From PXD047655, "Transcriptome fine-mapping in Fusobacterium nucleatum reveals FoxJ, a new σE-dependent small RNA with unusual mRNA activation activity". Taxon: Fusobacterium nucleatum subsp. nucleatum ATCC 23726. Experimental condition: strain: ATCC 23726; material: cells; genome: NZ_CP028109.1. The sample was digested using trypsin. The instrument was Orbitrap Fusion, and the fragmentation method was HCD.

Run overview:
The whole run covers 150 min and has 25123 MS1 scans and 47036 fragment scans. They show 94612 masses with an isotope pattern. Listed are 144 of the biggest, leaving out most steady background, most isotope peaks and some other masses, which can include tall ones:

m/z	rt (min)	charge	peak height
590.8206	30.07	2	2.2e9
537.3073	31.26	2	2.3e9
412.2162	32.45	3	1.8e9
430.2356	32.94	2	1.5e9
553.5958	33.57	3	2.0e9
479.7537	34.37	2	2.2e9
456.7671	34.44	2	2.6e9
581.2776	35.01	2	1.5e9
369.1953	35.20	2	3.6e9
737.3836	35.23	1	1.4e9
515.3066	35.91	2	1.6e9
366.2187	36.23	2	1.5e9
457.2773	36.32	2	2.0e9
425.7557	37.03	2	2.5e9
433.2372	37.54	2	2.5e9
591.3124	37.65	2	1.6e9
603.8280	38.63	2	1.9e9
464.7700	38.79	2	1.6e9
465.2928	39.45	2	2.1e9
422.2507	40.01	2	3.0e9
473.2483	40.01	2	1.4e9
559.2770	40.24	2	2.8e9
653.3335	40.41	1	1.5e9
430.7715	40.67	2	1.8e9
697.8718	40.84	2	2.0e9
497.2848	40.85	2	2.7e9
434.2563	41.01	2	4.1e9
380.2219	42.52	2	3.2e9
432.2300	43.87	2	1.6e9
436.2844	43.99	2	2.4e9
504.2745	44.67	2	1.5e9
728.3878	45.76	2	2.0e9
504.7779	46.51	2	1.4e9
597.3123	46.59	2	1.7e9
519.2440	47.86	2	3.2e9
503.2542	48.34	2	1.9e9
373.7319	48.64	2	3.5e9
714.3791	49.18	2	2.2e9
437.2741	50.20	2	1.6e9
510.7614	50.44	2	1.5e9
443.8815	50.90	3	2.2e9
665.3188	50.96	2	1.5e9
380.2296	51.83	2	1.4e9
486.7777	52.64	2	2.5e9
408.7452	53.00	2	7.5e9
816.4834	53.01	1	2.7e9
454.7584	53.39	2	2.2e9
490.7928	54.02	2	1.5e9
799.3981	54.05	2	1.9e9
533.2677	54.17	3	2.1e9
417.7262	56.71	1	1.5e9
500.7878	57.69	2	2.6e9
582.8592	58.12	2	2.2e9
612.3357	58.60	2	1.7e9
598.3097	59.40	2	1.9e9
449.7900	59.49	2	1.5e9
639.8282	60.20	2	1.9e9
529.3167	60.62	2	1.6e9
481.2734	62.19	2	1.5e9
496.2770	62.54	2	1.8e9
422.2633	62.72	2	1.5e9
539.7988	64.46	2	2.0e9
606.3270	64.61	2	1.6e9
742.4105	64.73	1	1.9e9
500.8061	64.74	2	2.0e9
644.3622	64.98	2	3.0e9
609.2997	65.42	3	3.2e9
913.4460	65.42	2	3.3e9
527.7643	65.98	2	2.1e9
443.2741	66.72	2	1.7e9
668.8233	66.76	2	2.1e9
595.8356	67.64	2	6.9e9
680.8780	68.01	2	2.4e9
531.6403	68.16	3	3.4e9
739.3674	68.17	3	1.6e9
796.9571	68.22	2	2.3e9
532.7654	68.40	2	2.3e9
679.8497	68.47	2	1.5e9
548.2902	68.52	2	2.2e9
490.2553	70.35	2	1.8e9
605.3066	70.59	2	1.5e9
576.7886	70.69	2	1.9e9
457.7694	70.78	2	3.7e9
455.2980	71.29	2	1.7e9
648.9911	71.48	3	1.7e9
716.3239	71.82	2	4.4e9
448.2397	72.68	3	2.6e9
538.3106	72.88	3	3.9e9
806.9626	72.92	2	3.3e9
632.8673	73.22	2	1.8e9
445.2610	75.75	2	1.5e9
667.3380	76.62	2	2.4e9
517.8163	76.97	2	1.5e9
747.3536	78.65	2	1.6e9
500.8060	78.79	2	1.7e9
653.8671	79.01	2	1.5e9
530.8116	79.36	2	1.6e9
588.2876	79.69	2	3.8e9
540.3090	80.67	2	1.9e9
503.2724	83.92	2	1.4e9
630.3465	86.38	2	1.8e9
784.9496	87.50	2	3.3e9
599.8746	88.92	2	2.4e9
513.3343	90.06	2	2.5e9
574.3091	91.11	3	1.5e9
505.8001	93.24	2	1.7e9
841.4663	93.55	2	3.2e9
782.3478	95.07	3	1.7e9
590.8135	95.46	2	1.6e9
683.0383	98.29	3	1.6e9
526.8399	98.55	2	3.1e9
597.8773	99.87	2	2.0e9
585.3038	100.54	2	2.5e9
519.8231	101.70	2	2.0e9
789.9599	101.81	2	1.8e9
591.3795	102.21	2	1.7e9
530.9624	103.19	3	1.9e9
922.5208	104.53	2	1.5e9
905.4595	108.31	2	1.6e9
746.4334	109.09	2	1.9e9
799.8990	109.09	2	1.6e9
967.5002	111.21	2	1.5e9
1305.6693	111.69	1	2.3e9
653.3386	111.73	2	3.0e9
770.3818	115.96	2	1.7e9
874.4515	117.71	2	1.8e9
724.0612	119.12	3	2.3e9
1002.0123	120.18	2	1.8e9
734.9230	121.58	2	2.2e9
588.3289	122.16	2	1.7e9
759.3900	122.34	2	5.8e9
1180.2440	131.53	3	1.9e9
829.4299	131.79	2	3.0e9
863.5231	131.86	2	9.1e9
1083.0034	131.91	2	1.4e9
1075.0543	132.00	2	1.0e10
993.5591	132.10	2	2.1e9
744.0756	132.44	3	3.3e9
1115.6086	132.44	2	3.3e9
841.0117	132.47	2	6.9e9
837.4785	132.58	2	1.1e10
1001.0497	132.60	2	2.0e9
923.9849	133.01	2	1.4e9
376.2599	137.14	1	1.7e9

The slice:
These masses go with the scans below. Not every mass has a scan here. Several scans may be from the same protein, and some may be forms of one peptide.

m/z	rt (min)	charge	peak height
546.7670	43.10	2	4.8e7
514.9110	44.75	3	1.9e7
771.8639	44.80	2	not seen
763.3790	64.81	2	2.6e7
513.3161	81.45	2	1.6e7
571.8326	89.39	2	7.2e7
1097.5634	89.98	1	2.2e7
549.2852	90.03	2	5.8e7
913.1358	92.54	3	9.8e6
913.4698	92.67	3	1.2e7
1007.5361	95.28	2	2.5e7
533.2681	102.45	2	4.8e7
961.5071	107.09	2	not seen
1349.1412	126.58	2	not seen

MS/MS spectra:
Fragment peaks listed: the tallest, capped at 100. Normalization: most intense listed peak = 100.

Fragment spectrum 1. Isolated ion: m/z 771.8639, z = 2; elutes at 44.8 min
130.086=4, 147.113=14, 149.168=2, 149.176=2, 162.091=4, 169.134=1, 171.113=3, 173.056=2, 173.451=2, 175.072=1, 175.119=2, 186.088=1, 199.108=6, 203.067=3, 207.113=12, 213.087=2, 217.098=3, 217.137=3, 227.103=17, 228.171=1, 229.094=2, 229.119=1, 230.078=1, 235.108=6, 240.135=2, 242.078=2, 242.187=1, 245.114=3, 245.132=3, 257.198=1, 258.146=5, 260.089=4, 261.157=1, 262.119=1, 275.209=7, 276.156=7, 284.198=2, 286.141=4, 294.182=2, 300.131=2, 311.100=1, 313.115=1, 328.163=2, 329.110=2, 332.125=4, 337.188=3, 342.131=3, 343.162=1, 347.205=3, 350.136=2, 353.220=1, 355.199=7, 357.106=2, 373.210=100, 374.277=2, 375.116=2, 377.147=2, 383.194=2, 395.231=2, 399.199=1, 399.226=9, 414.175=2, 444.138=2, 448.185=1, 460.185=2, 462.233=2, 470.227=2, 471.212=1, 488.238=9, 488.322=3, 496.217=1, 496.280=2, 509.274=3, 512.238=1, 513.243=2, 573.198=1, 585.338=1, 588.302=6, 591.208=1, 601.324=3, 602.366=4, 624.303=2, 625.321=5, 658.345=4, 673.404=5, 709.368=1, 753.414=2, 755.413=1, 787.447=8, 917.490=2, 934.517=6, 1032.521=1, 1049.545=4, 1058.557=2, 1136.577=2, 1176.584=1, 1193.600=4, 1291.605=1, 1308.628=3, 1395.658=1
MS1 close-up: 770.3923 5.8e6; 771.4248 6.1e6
Peak assignments: y1 +K 147.11; y2 +K 275.21; y3 +V 374.28; y4 +N 488.32; y5 +N 602.37; y6 +A 673.40; y7 +N 787.45; y8 +F 934.52; y9 +D 1049.55; y10 +S 1136.58; y11 +G 1193.60; y12 +D 1308.63; y13 +S 1395.66; b2 +FS 235.11; b3 +D 350.14; y1-NH3 130.09; y2-H2O 257.20; y5-NH3 585.34; y8-NH3 917.49; y9-NH3 1032.52; y11-H2O++ 588.30; y12-NH3 1291.61; b2-H2O 217.10; b3-H2O 332.13; b6-H2O 591.21; a2 207.11; internal-SDG-H2O 242.08; internal-SDG 260.09; internal-NAN 300.13; internal-NNV 328.16; internal-DGSD 375.12; internal-DFN 377.15; internal-ANNV 399.20; internal-NANN 414.18; internal-DFNA 448.19
Candidates:
#1 FSDGSDFNANNVKK [0.99]

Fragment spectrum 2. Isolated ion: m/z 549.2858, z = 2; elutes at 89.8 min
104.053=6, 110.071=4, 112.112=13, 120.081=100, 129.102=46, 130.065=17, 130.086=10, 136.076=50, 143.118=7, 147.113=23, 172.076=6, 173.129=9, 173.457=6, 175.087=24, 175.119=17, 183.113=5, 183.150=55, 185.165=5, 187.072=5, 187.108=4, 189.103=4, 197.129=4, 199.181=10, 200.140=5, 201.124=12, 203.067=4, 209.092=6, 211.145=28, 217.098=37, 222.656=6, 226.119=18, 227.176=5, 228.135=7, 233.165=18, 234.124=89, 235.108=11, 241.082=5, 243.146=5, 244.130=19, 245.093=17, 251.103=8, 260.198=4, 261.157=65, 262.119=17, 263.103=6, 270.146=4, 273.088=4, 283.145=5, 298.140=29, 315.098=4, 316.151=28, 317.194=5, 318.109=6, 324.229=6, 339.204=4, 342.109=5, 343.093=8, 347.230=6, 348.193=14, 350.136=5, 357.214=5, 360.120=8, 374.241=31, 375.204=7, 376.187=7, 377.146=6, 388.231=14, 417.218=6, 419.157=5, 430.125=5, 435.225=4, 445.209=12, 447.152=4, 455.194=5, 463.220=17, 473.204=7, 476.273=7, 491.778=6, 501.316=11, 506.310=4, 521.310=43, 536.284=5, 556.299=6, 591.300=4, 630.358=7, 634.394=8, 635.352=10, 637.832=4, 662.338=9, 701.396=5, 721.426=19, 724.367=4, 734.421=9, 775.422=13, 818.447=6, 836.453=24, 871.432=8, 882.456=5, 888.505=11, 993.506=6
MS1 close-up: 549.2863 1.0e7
Peak assignments: y1 +K 147.11; y2 +N 261.16; y3 +L 374.24; y4 +F 521.31; y5 +I 634.39; y6 +S 721.43; y7 +D 836.45; b2 +NF 262.12; b3 +D 377.15; y1-H2O 129.10; y1-NH3 130.09; y2-H2O 243.15; y2-NH3 244.13; y3-NH3 357.21; y7-H2O 818.45; b2-NH3 245.09; b3-NH3 360.12; b4-NH3 447.15; a2 234.12; internal-DSI-H2O 298.14; internal-DSI 316.15; internal-SIF 348.19; internal-FDS 350.14; internal-FLN 375.20; internal-FDSI 463.22; imm. F 120.08
Candidates:
#1 NFDSIFLNK [0.99]

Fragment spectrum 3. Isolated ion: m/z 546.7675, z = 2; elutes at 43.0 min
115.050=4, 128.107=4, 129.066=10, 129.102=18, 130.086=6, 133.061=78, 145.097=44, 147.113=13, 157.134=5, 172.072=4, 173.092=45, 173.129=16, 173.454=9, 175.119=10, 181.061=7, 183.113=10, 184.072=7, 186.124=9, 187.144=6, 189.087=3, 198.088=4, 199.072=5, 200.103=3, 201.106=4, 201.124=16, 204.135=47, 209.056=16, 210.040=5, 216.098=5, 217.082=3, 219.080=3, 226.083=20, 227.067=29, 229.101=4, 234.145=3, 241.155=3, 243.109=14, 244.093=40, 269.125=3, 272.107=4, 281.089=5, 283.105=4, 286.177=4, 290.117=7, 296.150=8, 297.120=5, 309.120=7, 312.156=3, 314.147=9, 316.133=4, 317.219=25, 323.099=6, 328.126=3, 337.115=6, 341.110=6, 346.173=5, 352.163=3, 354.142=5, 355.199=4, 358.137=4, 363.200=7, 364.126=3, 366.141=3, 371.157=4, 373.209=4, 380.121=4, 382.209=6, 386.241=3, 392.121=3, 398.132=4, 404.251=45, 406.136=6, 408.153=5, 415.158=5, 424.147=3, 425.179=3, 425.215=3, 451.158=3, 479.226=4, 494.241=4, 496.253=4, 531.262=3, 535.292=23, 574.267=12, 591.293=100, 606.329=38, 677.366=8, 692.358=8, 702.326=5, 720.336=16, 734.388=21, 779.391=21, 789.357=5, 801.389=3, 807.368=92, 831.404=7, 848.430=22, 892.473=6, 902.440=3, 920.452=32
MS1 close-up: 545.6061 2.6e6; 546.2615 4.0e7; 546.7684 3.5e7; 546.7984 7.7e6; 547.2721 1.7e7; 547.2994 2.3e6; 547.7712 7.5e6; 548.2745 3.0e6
Peak assignments: y1 +R 175.12; y3 +ST 363.20; y4 +M 494.24; y5 +P 591.29; y5++ 296.15; y6 +E 720.34; y7 +S 807.37; y8 +I 920.45; y9++ +A 496.25; b2 +TA 173.09; b3 +I 286.18; b4 +S 373.21; y3-NH3 346.17; y5-NH3 574.27; y6-H2O 702.33; y6-NH3++ 352.16; y7-H2O 789.36; y8-H2O 902.44; b4-H2O 355.20; a2 145.10; internal-PMS 316.13
Candidates:
#1 TAISEPMSTR [0.90]
Probably co-isolated: DQNGAAMSLGK [z=2] - y1 147.11; y2 204.14; b2 244.09; y3 317.22; b3 358.14; y4 404.25; b4 415.16; y5 535.29; y6 606.33; y7 677.37; y8 734.39; y9 848.43

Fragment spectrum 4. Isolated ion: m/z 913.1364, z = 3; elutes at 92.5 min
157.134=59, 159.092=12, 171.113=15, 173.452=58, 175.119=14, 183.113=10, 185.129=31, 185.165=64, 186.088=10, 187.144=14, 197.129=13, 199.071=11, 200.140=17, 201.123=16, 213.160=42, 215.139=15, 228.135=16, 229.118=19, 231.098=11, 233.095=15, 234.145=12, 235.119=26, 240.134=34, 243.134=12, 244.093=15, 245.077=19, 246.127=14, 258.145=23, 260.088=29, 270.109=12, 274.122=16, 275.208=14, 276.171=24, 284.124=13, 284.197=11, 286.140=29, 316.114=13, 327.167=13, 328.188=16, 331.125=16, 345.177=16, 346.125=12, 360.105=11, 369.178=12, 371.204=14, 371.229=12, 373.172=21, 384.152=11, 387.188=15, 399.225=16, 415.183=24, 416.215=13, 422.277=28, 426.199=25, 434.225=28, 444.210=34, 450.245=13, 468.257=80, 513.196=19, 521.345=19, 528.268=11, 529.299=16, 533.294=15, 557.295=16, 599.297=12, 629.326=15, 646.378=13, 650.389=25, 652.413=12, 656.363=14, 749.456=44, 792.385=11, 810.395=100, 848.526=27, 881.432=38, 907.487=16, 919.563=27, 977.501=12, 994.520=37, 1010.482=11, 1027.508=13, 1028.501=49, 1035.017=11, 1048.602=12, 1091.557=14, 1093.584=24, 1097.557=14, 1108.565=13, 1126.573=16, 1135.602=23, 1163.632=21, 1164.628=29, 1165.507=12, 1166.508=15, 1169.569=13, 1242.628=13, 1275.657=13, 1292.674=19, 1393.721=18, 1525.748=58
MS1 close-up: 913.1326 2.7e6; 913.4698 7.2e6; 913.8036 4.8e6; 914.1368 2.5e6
Peak assignments: y2 +SK 234.15; y3 +H 371.20; y4 +P 468.26; y5 +M 599.30; y7 +PN 810.40; y8 +A 881.43; y9 +F 1028.50; y11 +TI 1242.63; y14 +PAD 1525.75; b2 +AI 185.13; b4 +SD 387.19; b5 +G 444.21; b6 +I 557.30; y4-H2O 450.25; y7-H2O 792.39; y9-H2O 1010.48; b4-H2O 369.18; b5-H2O 426.20; b13-NH3 1292.67; b22-H2O++ 1126.57; a2 157.13; a5 416.22; a6 529.30; internal-SDG 260.09; internal-PAD 284.12; internal-GIL 284.20; internal-DGI 286.14; internal-IEK 371.23; internal-ISDG 373.17; internal-DGIL 399.23; internal-N[+0.9840]GIE 415.18
Candidates:
#1 AISDGILN[+0.9840]GIEKPADTIFAPNMPHSK [0.80]
#2 AISDGILNGIEKPADTIFAPNMPHSK isolated at M+1 [0.10]

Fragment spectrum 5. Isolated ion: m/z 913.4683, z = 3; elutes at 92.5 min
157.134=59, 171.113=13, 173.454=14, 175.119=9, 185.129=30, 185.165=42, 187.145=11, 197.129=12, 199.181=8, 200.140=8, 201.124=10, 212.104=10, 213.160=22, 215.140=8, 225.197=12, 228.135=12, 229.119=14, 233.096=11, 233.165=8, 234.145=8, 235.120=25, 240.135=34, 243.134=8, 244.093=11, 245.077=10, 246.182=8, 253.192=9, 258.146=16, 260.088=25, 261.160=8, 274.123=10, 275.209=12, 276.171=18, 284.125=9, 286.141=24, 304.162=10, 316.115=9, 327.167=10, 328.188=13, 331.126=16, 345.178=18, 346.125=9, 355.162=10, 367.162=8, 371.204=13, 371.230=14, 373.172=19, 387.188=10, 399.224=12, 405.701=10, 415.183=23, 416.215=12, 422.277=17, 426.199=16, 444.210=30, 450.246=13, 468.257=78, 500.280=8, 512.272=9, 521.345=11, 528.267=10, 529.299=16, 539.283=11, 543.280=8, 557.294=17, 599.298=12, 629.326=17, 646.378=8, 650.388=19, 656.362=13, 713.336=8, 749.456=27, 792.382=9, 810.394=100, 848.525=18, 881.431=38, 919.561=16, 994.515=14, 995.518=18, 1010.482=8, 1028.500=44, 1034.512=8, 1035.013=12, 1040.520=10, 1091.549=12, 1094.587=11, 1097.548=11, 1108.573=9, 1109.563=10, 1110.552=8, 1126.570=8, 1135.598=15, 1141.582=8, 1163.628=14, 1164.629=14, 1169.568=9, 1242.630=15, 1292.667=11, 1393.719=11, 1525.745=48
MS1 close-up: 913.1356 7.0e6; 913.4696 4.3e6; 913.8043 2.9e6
Peak assignments: y2 +SK 234.15; y3 +H 371.20; y4 +P 468.26; y5 +M 599.30; y6 +N 713.34; y7 +P 810.39; y7++ 405.70; y8 +A 881.43; y9 +F 1028.50; y10 +I 1141.58; y11 +T 1242.63; y14 +PAD 1525.75; y19++ 1034.51; b2 +AI 185.13; b4 +SD 387.19; b5 +G 444.21; b6 +I 557.29; y4-H2O 450.25; y7-H2O 792.38; y9-H2O 1010.48; b5-H2O 426.20; b6-H2O 539.28; b13-NH3 1292.67; b22-H2O++ 1126.57; a2 157.13; a5 416.22; a6 529.30; internal-SDG 260.09; internal-PAD 284.13; internal-DGI 286.14; internal-IEK 371.23; internal-ISDG 373.17; internal-DGIL 399.22; internal-N[+0.9840]GIE 415.18; y19++ 13C 1035.01
Candidates:
#1 AISDGILN[+0.9840]GIEKPADTIFAPNMPHSK isolated at M+1 [0.90]

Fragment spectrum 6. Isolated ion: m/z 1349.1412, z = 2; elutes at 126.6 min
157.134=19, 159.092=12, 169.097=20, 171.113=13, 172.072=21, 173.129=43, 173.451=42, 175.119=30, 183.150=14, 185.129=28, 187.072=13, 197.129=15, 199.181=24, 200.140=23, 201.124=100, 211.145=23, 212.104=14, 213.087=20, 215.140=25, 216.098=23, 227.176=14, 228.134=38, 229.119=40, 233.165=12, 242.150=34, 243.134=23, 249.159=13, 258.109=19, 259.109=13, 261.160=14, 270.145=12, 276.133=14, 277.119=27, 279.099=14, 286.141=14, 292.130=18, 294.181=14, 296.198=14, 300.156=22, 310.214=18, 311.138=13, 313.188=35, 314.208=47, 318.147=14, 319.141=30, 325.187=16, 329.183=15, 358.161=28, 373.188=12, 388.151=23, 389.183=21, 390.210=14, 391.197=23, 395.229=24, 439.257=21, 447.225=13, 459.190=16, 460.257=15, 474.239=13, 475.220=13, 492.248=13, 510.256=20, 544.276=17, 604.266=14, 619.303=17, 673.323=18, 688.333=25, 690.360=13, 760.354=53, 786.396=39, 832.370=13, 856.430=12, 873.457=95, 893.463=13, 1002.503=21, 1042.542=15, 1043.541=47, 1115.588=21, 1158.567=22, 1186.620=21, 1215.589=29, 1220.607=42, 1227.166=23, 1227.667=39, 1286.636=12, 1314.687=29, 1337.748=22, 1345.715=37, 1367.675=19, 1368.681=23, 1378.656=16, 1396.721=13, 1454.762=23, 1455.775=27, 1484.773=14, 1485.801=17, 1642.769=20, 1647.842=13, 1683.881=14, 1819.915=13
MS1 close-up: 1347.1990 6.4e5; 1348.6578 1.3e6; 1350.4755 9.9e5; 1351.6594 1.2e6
Peak assignments: y2 +FK 294.18; y3 +T 395.23; y4 +D 510.26; y5 +Y 673.32; y6 +S 760.35; y9 +GLI 1043.54; y10 +N[+0.9840] 1158.57; y11 +G 1215.59; y12 +Y 1378.66; b2 +AL 185.13; b3 +Q 313.19; b4 +F 460.26; y4-H2O 492.25; a2 157.13
Candidates:
#1 ALQFEAGELDMIYGN[+0.9840]GLISYDTFK isolated at M+1 [0.75]

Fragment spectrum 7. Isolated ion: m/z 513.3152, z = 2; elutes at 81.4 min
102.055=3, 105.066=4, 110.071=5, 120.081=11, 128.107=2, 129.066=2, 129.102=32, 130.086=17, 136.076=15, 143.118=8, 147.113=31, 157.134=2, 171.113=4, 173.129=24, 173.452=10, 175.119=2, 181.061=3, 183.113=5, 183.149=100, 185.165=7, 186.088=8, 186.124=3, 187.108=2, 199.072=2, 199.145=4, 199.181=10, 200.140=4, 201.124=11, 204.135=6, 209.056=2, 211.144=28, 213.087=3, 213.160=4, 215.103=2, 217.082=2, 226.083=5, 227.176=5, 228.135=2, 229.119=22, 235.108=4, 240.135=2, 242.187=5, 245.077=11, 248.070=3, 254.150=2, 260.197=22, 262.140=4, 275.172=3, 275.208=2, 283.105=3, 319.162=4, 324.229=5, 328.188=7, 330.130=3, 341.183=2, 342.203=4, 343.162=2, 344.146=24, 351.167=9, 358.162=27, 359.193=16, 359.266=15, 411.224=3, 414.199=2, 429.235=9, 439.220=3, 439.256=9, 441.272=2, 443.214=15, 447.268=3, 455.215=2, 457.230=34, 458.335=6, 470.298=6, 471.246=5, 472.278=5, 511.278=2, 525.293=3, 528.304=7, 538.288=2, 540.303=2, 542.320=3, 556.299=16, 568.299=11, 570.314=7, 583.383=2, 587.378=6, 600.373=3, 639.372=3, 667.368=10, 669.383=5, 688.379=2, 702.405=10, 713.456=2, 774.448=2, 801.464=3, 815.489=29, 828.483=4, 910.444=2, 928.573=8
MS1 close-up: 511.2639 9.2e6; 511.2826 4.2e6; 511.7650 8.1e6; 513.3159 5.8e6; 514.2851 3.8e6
Peak assignments: y1 +K 147.11; y2 +I 260.20; y3 +V 359.27; y4 +V 458.34; y5 +E 587.38; y6 +D 702.41; y7 +L 815.49; y8 +I 928.57; b2 +PI 211.14; b3 +L 324.23; b4 +D 439.26; b5 +E 568.30; b6 +V 667.37; y1-H2O 129.10; y1-NH3 130.09; y2-H2O 242.19; a2 183.15; a5 540.30; a6 639.37; internal-EVV 328.19; internal-ILD 342.20; internal-DEV 344.15; internal-LDE 358.16; internal-EVVI 441.27; internal-DEVV 443.21; internal-LDEV 457.23; internal-ILDE 471.25; imm. E 102.06
Candidates:
#1 PILDEVVIK [0.99]

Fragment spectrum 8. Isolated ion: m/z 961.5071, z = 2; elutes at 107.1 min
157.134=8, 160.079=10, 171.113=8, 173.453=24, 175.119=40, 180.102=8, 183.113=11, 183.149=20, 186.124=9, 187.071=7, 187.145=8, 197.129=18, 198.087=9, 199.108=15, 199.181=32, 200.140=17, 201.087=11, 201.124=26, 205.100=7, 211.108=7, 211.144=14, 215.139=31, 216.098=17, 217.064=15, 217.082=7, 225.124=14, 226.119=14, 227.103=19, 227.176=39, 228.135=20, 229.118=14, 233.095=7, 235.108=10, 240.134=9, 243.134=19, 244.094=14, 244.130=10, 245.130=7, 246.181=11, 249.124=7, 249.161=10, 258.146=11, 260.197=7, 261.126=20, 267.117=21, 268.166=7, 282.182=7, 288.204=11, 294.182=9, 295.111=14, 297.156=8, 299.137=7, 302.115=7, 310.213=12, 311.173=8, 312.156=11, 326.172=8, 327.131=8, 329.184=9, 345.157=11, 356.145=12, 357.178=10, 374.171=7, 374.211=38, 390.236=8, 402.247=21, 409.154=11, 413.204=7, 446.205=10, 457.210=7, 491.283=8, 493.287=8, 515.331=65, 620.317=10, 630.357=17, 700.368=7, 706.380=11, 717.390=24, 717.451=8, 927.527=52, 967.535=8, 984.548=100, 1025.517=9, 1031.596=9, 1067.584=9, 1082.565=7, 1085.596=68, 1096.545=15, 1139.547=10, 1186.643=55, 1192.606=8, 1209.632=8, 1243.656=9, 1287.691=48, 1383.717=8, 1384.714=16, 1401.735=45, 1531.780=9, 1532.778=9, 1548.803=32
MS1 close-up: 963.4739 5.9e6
Peak assignments: y1 +R 175.12; y2 +L 288.20; y3 +N 402.25; y4 +I 515.33; y5 +D 630.36; y6 +S 717.39; y8 +PL 927.53; y9 +G 984.55; y10 +T 1085.60; y11 +T 1186.64; y12 +T 1287.69; y13 +N 1401.74; y14 +F 1548.80; b2 +LL 227.18; b3 +M[+15.9949] 374.21; y6-NH3 700.37; y10-H2O 1067.58; y13-H2O 1383.72; y13-NH3 1384.71; y14-NH3 1531.78; b3-CH4SO 310.21; a2 199.18; internal-LS-H2O 183.11; internal-PL-CO 183.15; internal-NT-H2O 198.09; internal-IN-CO 200.14; internal-LS 201.12; internal-PL 211.14; internal-NT 216.10; internal-IN 228.14; internal-DI 229.12; internal-LM[+15.9949] 261.13; internal-M[+15.9949]F-CO 267.12; internal-GPL 268.17; internal-M[+15.9949]F 295.11; internal-TTGP 357.18; internal-M[+15.9949]FN 409.15; internal-PLSD 413.20; y14-NH3 13C 1532.78
Candidates:
#1 LLM[+15.9949]FNTTTGPLSDINLR [0.99]

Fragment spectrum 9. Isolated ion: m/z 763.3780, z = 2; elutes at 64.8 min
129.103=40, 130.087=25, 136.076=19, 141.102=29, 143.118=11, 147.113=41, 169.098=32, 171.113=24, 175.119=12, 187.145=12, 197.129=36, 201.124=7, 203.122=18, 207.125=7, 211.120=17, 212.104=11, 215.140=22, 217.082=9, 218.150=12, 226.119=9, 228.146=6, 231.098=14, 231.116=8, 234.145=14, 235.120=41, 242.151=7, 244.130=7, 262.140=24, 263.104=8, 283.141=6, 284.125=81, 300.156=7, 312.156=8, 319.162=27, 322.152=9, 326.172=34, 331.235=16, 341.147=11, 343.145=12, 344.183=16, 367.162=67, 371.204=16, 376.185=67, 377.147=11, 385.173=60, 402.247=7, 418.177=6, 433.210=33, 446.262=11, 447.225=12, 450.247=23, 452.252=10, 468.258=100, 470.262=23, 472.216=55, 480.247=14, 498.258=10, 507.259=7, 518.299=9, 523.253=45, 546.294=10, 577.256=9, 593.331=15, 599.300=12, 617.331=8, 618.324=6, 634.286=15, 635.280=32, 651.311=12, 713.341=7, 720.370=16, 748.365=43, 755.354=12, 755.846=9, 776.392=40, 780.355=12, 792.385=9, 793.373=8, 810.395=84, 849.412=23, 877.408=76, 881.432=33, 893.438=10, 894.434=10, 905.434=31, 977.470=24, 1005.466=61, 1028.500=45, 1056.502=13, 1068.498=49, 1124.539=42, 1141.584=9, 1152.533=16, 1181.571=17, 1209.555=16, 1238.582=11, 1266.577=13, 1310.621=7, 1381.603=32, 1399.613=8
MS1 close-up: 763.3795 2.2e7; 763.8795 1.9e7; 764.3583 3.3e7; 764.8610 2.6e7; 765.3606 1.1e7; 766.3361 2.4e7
Peak assignments: y1 +K 147.11; y2 +S 234.15; y3 +H 371.20; y4 +P 468.26; y5 +M 599.30; y6 +N 713.34; y7 +P 810.40; y8 +A 881.43; y9 +F 1028.50; y10 +I 1141.58; b2 +PA 169.10; b3 +D 284.13; b4 +T 385.17; b5 +I 498.26; y1-H2O 129.10; y1-NH3 130.09; y4-H2O 450.25; y7-H2O 792.39; y7-NH3 793.37; b4-H2O 367.16; b5-H2O 480.25; a2 141.10; a5 470.26; internal-APN 283.14; internal-PHS 322.15; internal-PNM 343.15; internal-PNMPH 577.26
Candidates:
#1 PADTIFAPNMPHSK [0.99]

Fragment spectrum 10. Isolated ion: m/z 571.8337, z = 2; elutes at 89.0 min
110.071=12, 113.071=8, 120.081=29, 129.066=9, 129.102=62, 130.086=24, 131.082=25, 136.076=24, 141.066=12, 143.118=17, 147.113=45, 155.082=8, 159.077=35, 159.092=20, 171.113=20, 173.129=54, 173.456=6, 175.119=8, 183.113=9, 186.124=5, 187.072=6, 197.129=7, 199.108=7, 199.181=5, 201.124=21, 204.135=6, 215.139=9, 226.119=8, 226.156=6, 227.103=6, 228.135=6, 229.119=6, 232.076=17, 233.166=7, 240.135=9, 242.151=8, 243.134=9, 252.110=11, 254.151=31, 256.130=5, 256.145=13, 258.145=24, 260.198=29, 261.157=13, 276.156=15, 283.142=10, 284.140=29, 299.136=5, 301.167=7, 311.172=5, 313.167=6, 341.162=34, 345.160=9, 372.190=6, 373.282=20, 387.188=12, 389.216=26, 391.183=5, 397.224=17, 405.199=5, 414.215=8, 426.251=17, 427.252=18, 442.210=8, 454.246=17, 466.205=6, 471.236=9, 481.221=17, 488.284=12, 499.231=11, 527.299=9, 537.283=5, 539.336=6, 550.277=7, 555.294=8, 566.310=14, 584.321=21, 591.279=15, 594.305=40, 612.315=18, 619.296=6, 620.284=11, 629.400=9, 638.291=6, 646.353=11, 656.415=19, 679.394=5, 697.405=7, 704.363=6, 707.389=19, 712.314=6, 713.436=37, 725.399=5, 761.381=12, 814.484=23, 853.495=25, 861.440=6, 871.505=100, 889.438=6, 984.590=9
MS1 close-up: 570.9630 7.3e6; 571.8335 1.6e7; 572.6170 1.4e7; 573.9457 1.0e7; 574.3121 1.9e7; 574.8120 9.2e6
Peak assignments: y1 +K 147.11; y2 +L 260.20; y3 +I 373.28; y5 +PW 656.42; y6 +G 713.44; y7 +T 814.48; y8 +G 871.51; y9 +I 984.59; b2 +AS 159.08; y1-H2O 129.10; y1-NH3 130.09; y8-H2O 853.50; y8-H2O++ 427.25; b2-H2O 141.07; b3-H2O 254.15; b4-H2O 311.17; a2 131.08; internal-SIG-H2O 240.14; internal-TGP 256.13; internal-SIG 258.15; internal-GPW 341.16; internal-PWI 397.22; internal-TGPW 442.21; internal-GPWI 454.25; imm. W 159.09
Candidates:
#1 ASIGTGPWILK [0.99]

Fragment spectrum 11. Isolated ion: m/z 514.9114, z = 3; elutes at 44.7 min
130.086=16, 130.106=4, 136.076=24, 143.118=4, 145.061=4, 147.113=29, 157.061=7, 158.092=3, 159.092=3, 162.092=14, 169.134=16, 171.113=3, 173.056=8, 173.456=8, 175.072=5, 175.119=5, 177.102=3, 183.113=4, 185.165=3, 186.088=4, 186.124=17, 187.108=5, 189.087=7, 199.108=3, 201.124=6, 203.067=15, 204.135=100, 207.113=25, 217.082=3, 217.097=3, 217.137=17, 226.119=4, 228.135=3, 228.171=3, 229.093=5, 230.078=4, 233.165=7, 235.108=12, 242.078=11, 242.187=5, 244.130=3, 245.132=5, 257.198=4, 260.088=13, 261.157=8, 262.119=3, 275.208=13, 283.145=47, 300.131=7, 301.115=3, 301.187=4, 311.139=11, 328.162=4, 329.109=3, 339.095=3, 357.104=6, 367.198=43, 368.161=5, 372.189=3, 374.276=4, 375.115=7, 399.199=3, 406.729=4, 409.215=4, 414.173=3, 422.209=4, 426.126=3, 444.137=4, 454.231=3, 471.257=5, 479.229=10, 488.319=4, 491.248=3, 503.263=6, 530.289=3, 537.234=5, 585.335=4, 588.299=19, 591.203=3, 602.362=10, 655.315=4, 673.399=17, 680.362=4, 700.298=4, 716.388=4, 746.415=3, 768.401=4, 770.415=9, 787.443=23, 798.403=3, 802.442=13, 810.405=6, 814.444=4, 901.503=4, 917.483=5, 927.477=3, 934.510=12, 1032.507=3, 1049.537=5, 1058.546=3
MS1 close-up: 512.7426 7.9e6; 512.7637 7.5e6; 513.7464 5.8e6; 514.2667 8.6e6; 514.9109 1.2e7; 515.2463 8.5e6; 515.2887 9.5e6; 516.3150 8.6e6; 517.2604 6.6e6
The same neutral mass as scan 1, at another charge and at about the same time. The peaks in common include that scan's y2, y3, y4, y5, y6, y7, y8 and y9.
Peak assignments: y1 +K 147.11; y2 +K 275.21; y3 +V 374.28; y4 +N 488.32; y5 +N 602.36; y6 +A 673.40; y7 +N 787.44; y8 +F 934.51; y9 +D 1049.54; b2 +FS 235.11; y1-NH3 130.09; y2-H2O 257.20; y5-NH3 585.34; y7-NH3 770.42; y8-NH3 917.48; y9-NH3 1032.51; y11-H2O++ 588.30; b2-H2O 217.10; b6-H2O 591.20; a2 207.11; internal-SDG-H2O 242.08; internal-SDG 260.09; internal-NAN 300.13; internal-NNV 328.16; internal-DGSD 375.12; internal-ANNV 399.20; internal-NANN 414.17
Candidates:
#1 FSDGSDFNANNVKK [0.99]

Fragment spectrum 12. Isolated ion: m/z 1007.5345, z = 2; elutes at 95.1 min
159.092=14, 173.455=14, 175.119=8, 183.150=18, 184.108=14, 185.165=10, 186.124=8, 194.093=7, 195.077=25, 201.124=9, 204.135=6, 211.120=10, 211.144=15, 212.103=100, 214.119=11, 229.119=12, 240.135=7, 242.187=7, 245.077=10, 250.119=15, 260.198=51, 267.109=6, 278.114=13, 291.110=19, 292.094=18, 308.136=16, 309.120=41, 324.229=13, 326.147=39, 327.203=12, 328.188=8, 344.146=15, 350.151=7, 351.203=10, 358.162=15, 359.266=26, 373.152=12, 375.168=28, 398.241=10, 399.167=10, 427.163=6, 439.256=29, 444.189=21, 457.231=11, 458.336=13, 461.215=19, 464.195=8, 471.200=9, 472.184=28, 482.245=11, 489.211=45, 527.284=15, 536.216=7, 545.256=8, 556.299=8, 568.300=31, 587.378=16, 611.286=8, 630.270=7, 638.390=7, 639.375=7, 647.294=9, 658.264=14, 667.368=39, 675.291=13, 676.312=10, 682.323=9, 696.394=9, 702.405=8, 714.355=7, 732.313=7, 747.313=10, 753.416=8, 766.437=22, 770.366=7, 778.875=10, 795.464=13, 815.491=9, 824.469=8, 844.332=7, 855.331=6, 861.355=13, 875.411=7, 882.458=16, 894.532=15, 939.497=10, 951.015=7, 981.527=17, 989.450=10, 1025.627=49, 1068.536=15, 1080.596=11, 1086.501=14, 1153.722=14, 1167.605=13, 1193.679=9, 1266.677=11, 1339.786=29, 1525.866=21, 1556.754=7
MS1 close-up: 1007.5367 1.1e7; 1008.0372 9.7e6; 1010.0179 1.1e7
Relative to scan 7, this peptide measures about 988.44 Da heavier. Shared peaks include scan 7's y2, y3, y4, y5, y6 and y7. Shifted by that mass: that scan's b5 to 1556.75 (b13 here).
Peak assignments: y2 +IK 260.20; y3 +V 359.27; y4 +V 458.34; y5 +E 587.38; y6 +D 702.41; y7 +L 815.49; y9 +PI 1025.63; y10 +K 1153.72; y12 +GE 1339.79; y13 +W 1525.87; b2 +NP 212.10; b3 +N 326.15; b4 +Y 489.21; b5 +W 675.29; b6 +G 732.31; b7 +E 861.36; b8 +K 989.45; b9 +P 1086.50; b12++ +ILD 714.36; b13 +E 1556.75; b13++ 778.88; y2-H2O 242.19; b2-H2O 194.09; b2-NH3 195.08; b3-H2O 308.14; b3-NH3 309.12; b4-H2O 471.20; b4-NH3 472.18; b5-NH3 658.26; b7-NH3 844.33; b13-NH3++ 770.37; a2 184.11; a4 461.22; a5 647.29; internal-PI-CO 183.15; internal-LD-CO 201.12; internal-PI 211.14; internal-LD 229.12; internal-DE 245.08; internal-NY-CO 250.12; internal-NY 278.11; internal-PIL 324.23; internal-EVV 328.19; internal-DEV 344.15; internal-YW 350.15; internal-LDE 358.16; internal-WGE 373.15; internal-PNY 375.17; internal-PILD 439.26; internal-LDEV 457.23; internal-NYW 464.20; internal-YWGE 536.22; internal-PILDE 568.30; internal-PILDEV 667.37; internal-PNYWGE 747.31; imm. W 159.09
Candidates:
#1 NPNYWGEKPILDEVVIK [0.99]

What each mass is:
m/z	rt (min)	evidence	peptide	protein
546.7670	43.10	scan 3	TAISEPMSTR	nikA
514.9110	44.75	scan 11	FSDGSDFNANNVKK	nikA
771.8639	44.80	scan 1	FSDGSDFNANNVKK	nikA
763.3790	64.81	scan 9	PADTIFAPNMPHSK	nikA
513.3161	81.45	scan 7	PILDEVVIK	nikA
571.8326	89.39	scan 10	ASIGTGPWILK	nikA
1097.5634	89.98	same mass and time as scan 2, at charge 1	NFDSIFLNK	nikA
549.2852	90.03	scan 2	NFDSIFLNK	nikA
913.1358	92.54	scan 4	AISDGILN[+0.9840]GIEKPADTIFAPNMPHSK (uncertain)	nikA
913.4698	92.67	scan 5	AISDGILN[+0.9840]GIEKPADTIFAPNMPHSK isolated at M+1	nikA
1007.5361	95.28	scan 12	NPNYWGEKPILDEVVIK	nikA
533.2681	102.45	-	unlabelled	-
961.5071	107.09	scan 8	LLM[+15.9949]FNTTTGPLSDINLR	nikA
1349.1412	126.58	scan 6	ALQFEAGELDMIYGN[+0.9840]GLISYDTFK isolated at M+1 (uncertain)	nikA, if the peptide is right

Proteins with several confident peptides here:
- Scans 1, 2, 3, 4, 5, 7, 8, 9, 10, 11 and 12: 9 peptides of Nickel ABC transporter, periplasmic nickel-binding protein (nikA, D5RAX1). These scans cover residues 106-128, 192-202, 215-231, 273-299 and 310-335 of its 534 residues. Scan 6 may belong here too.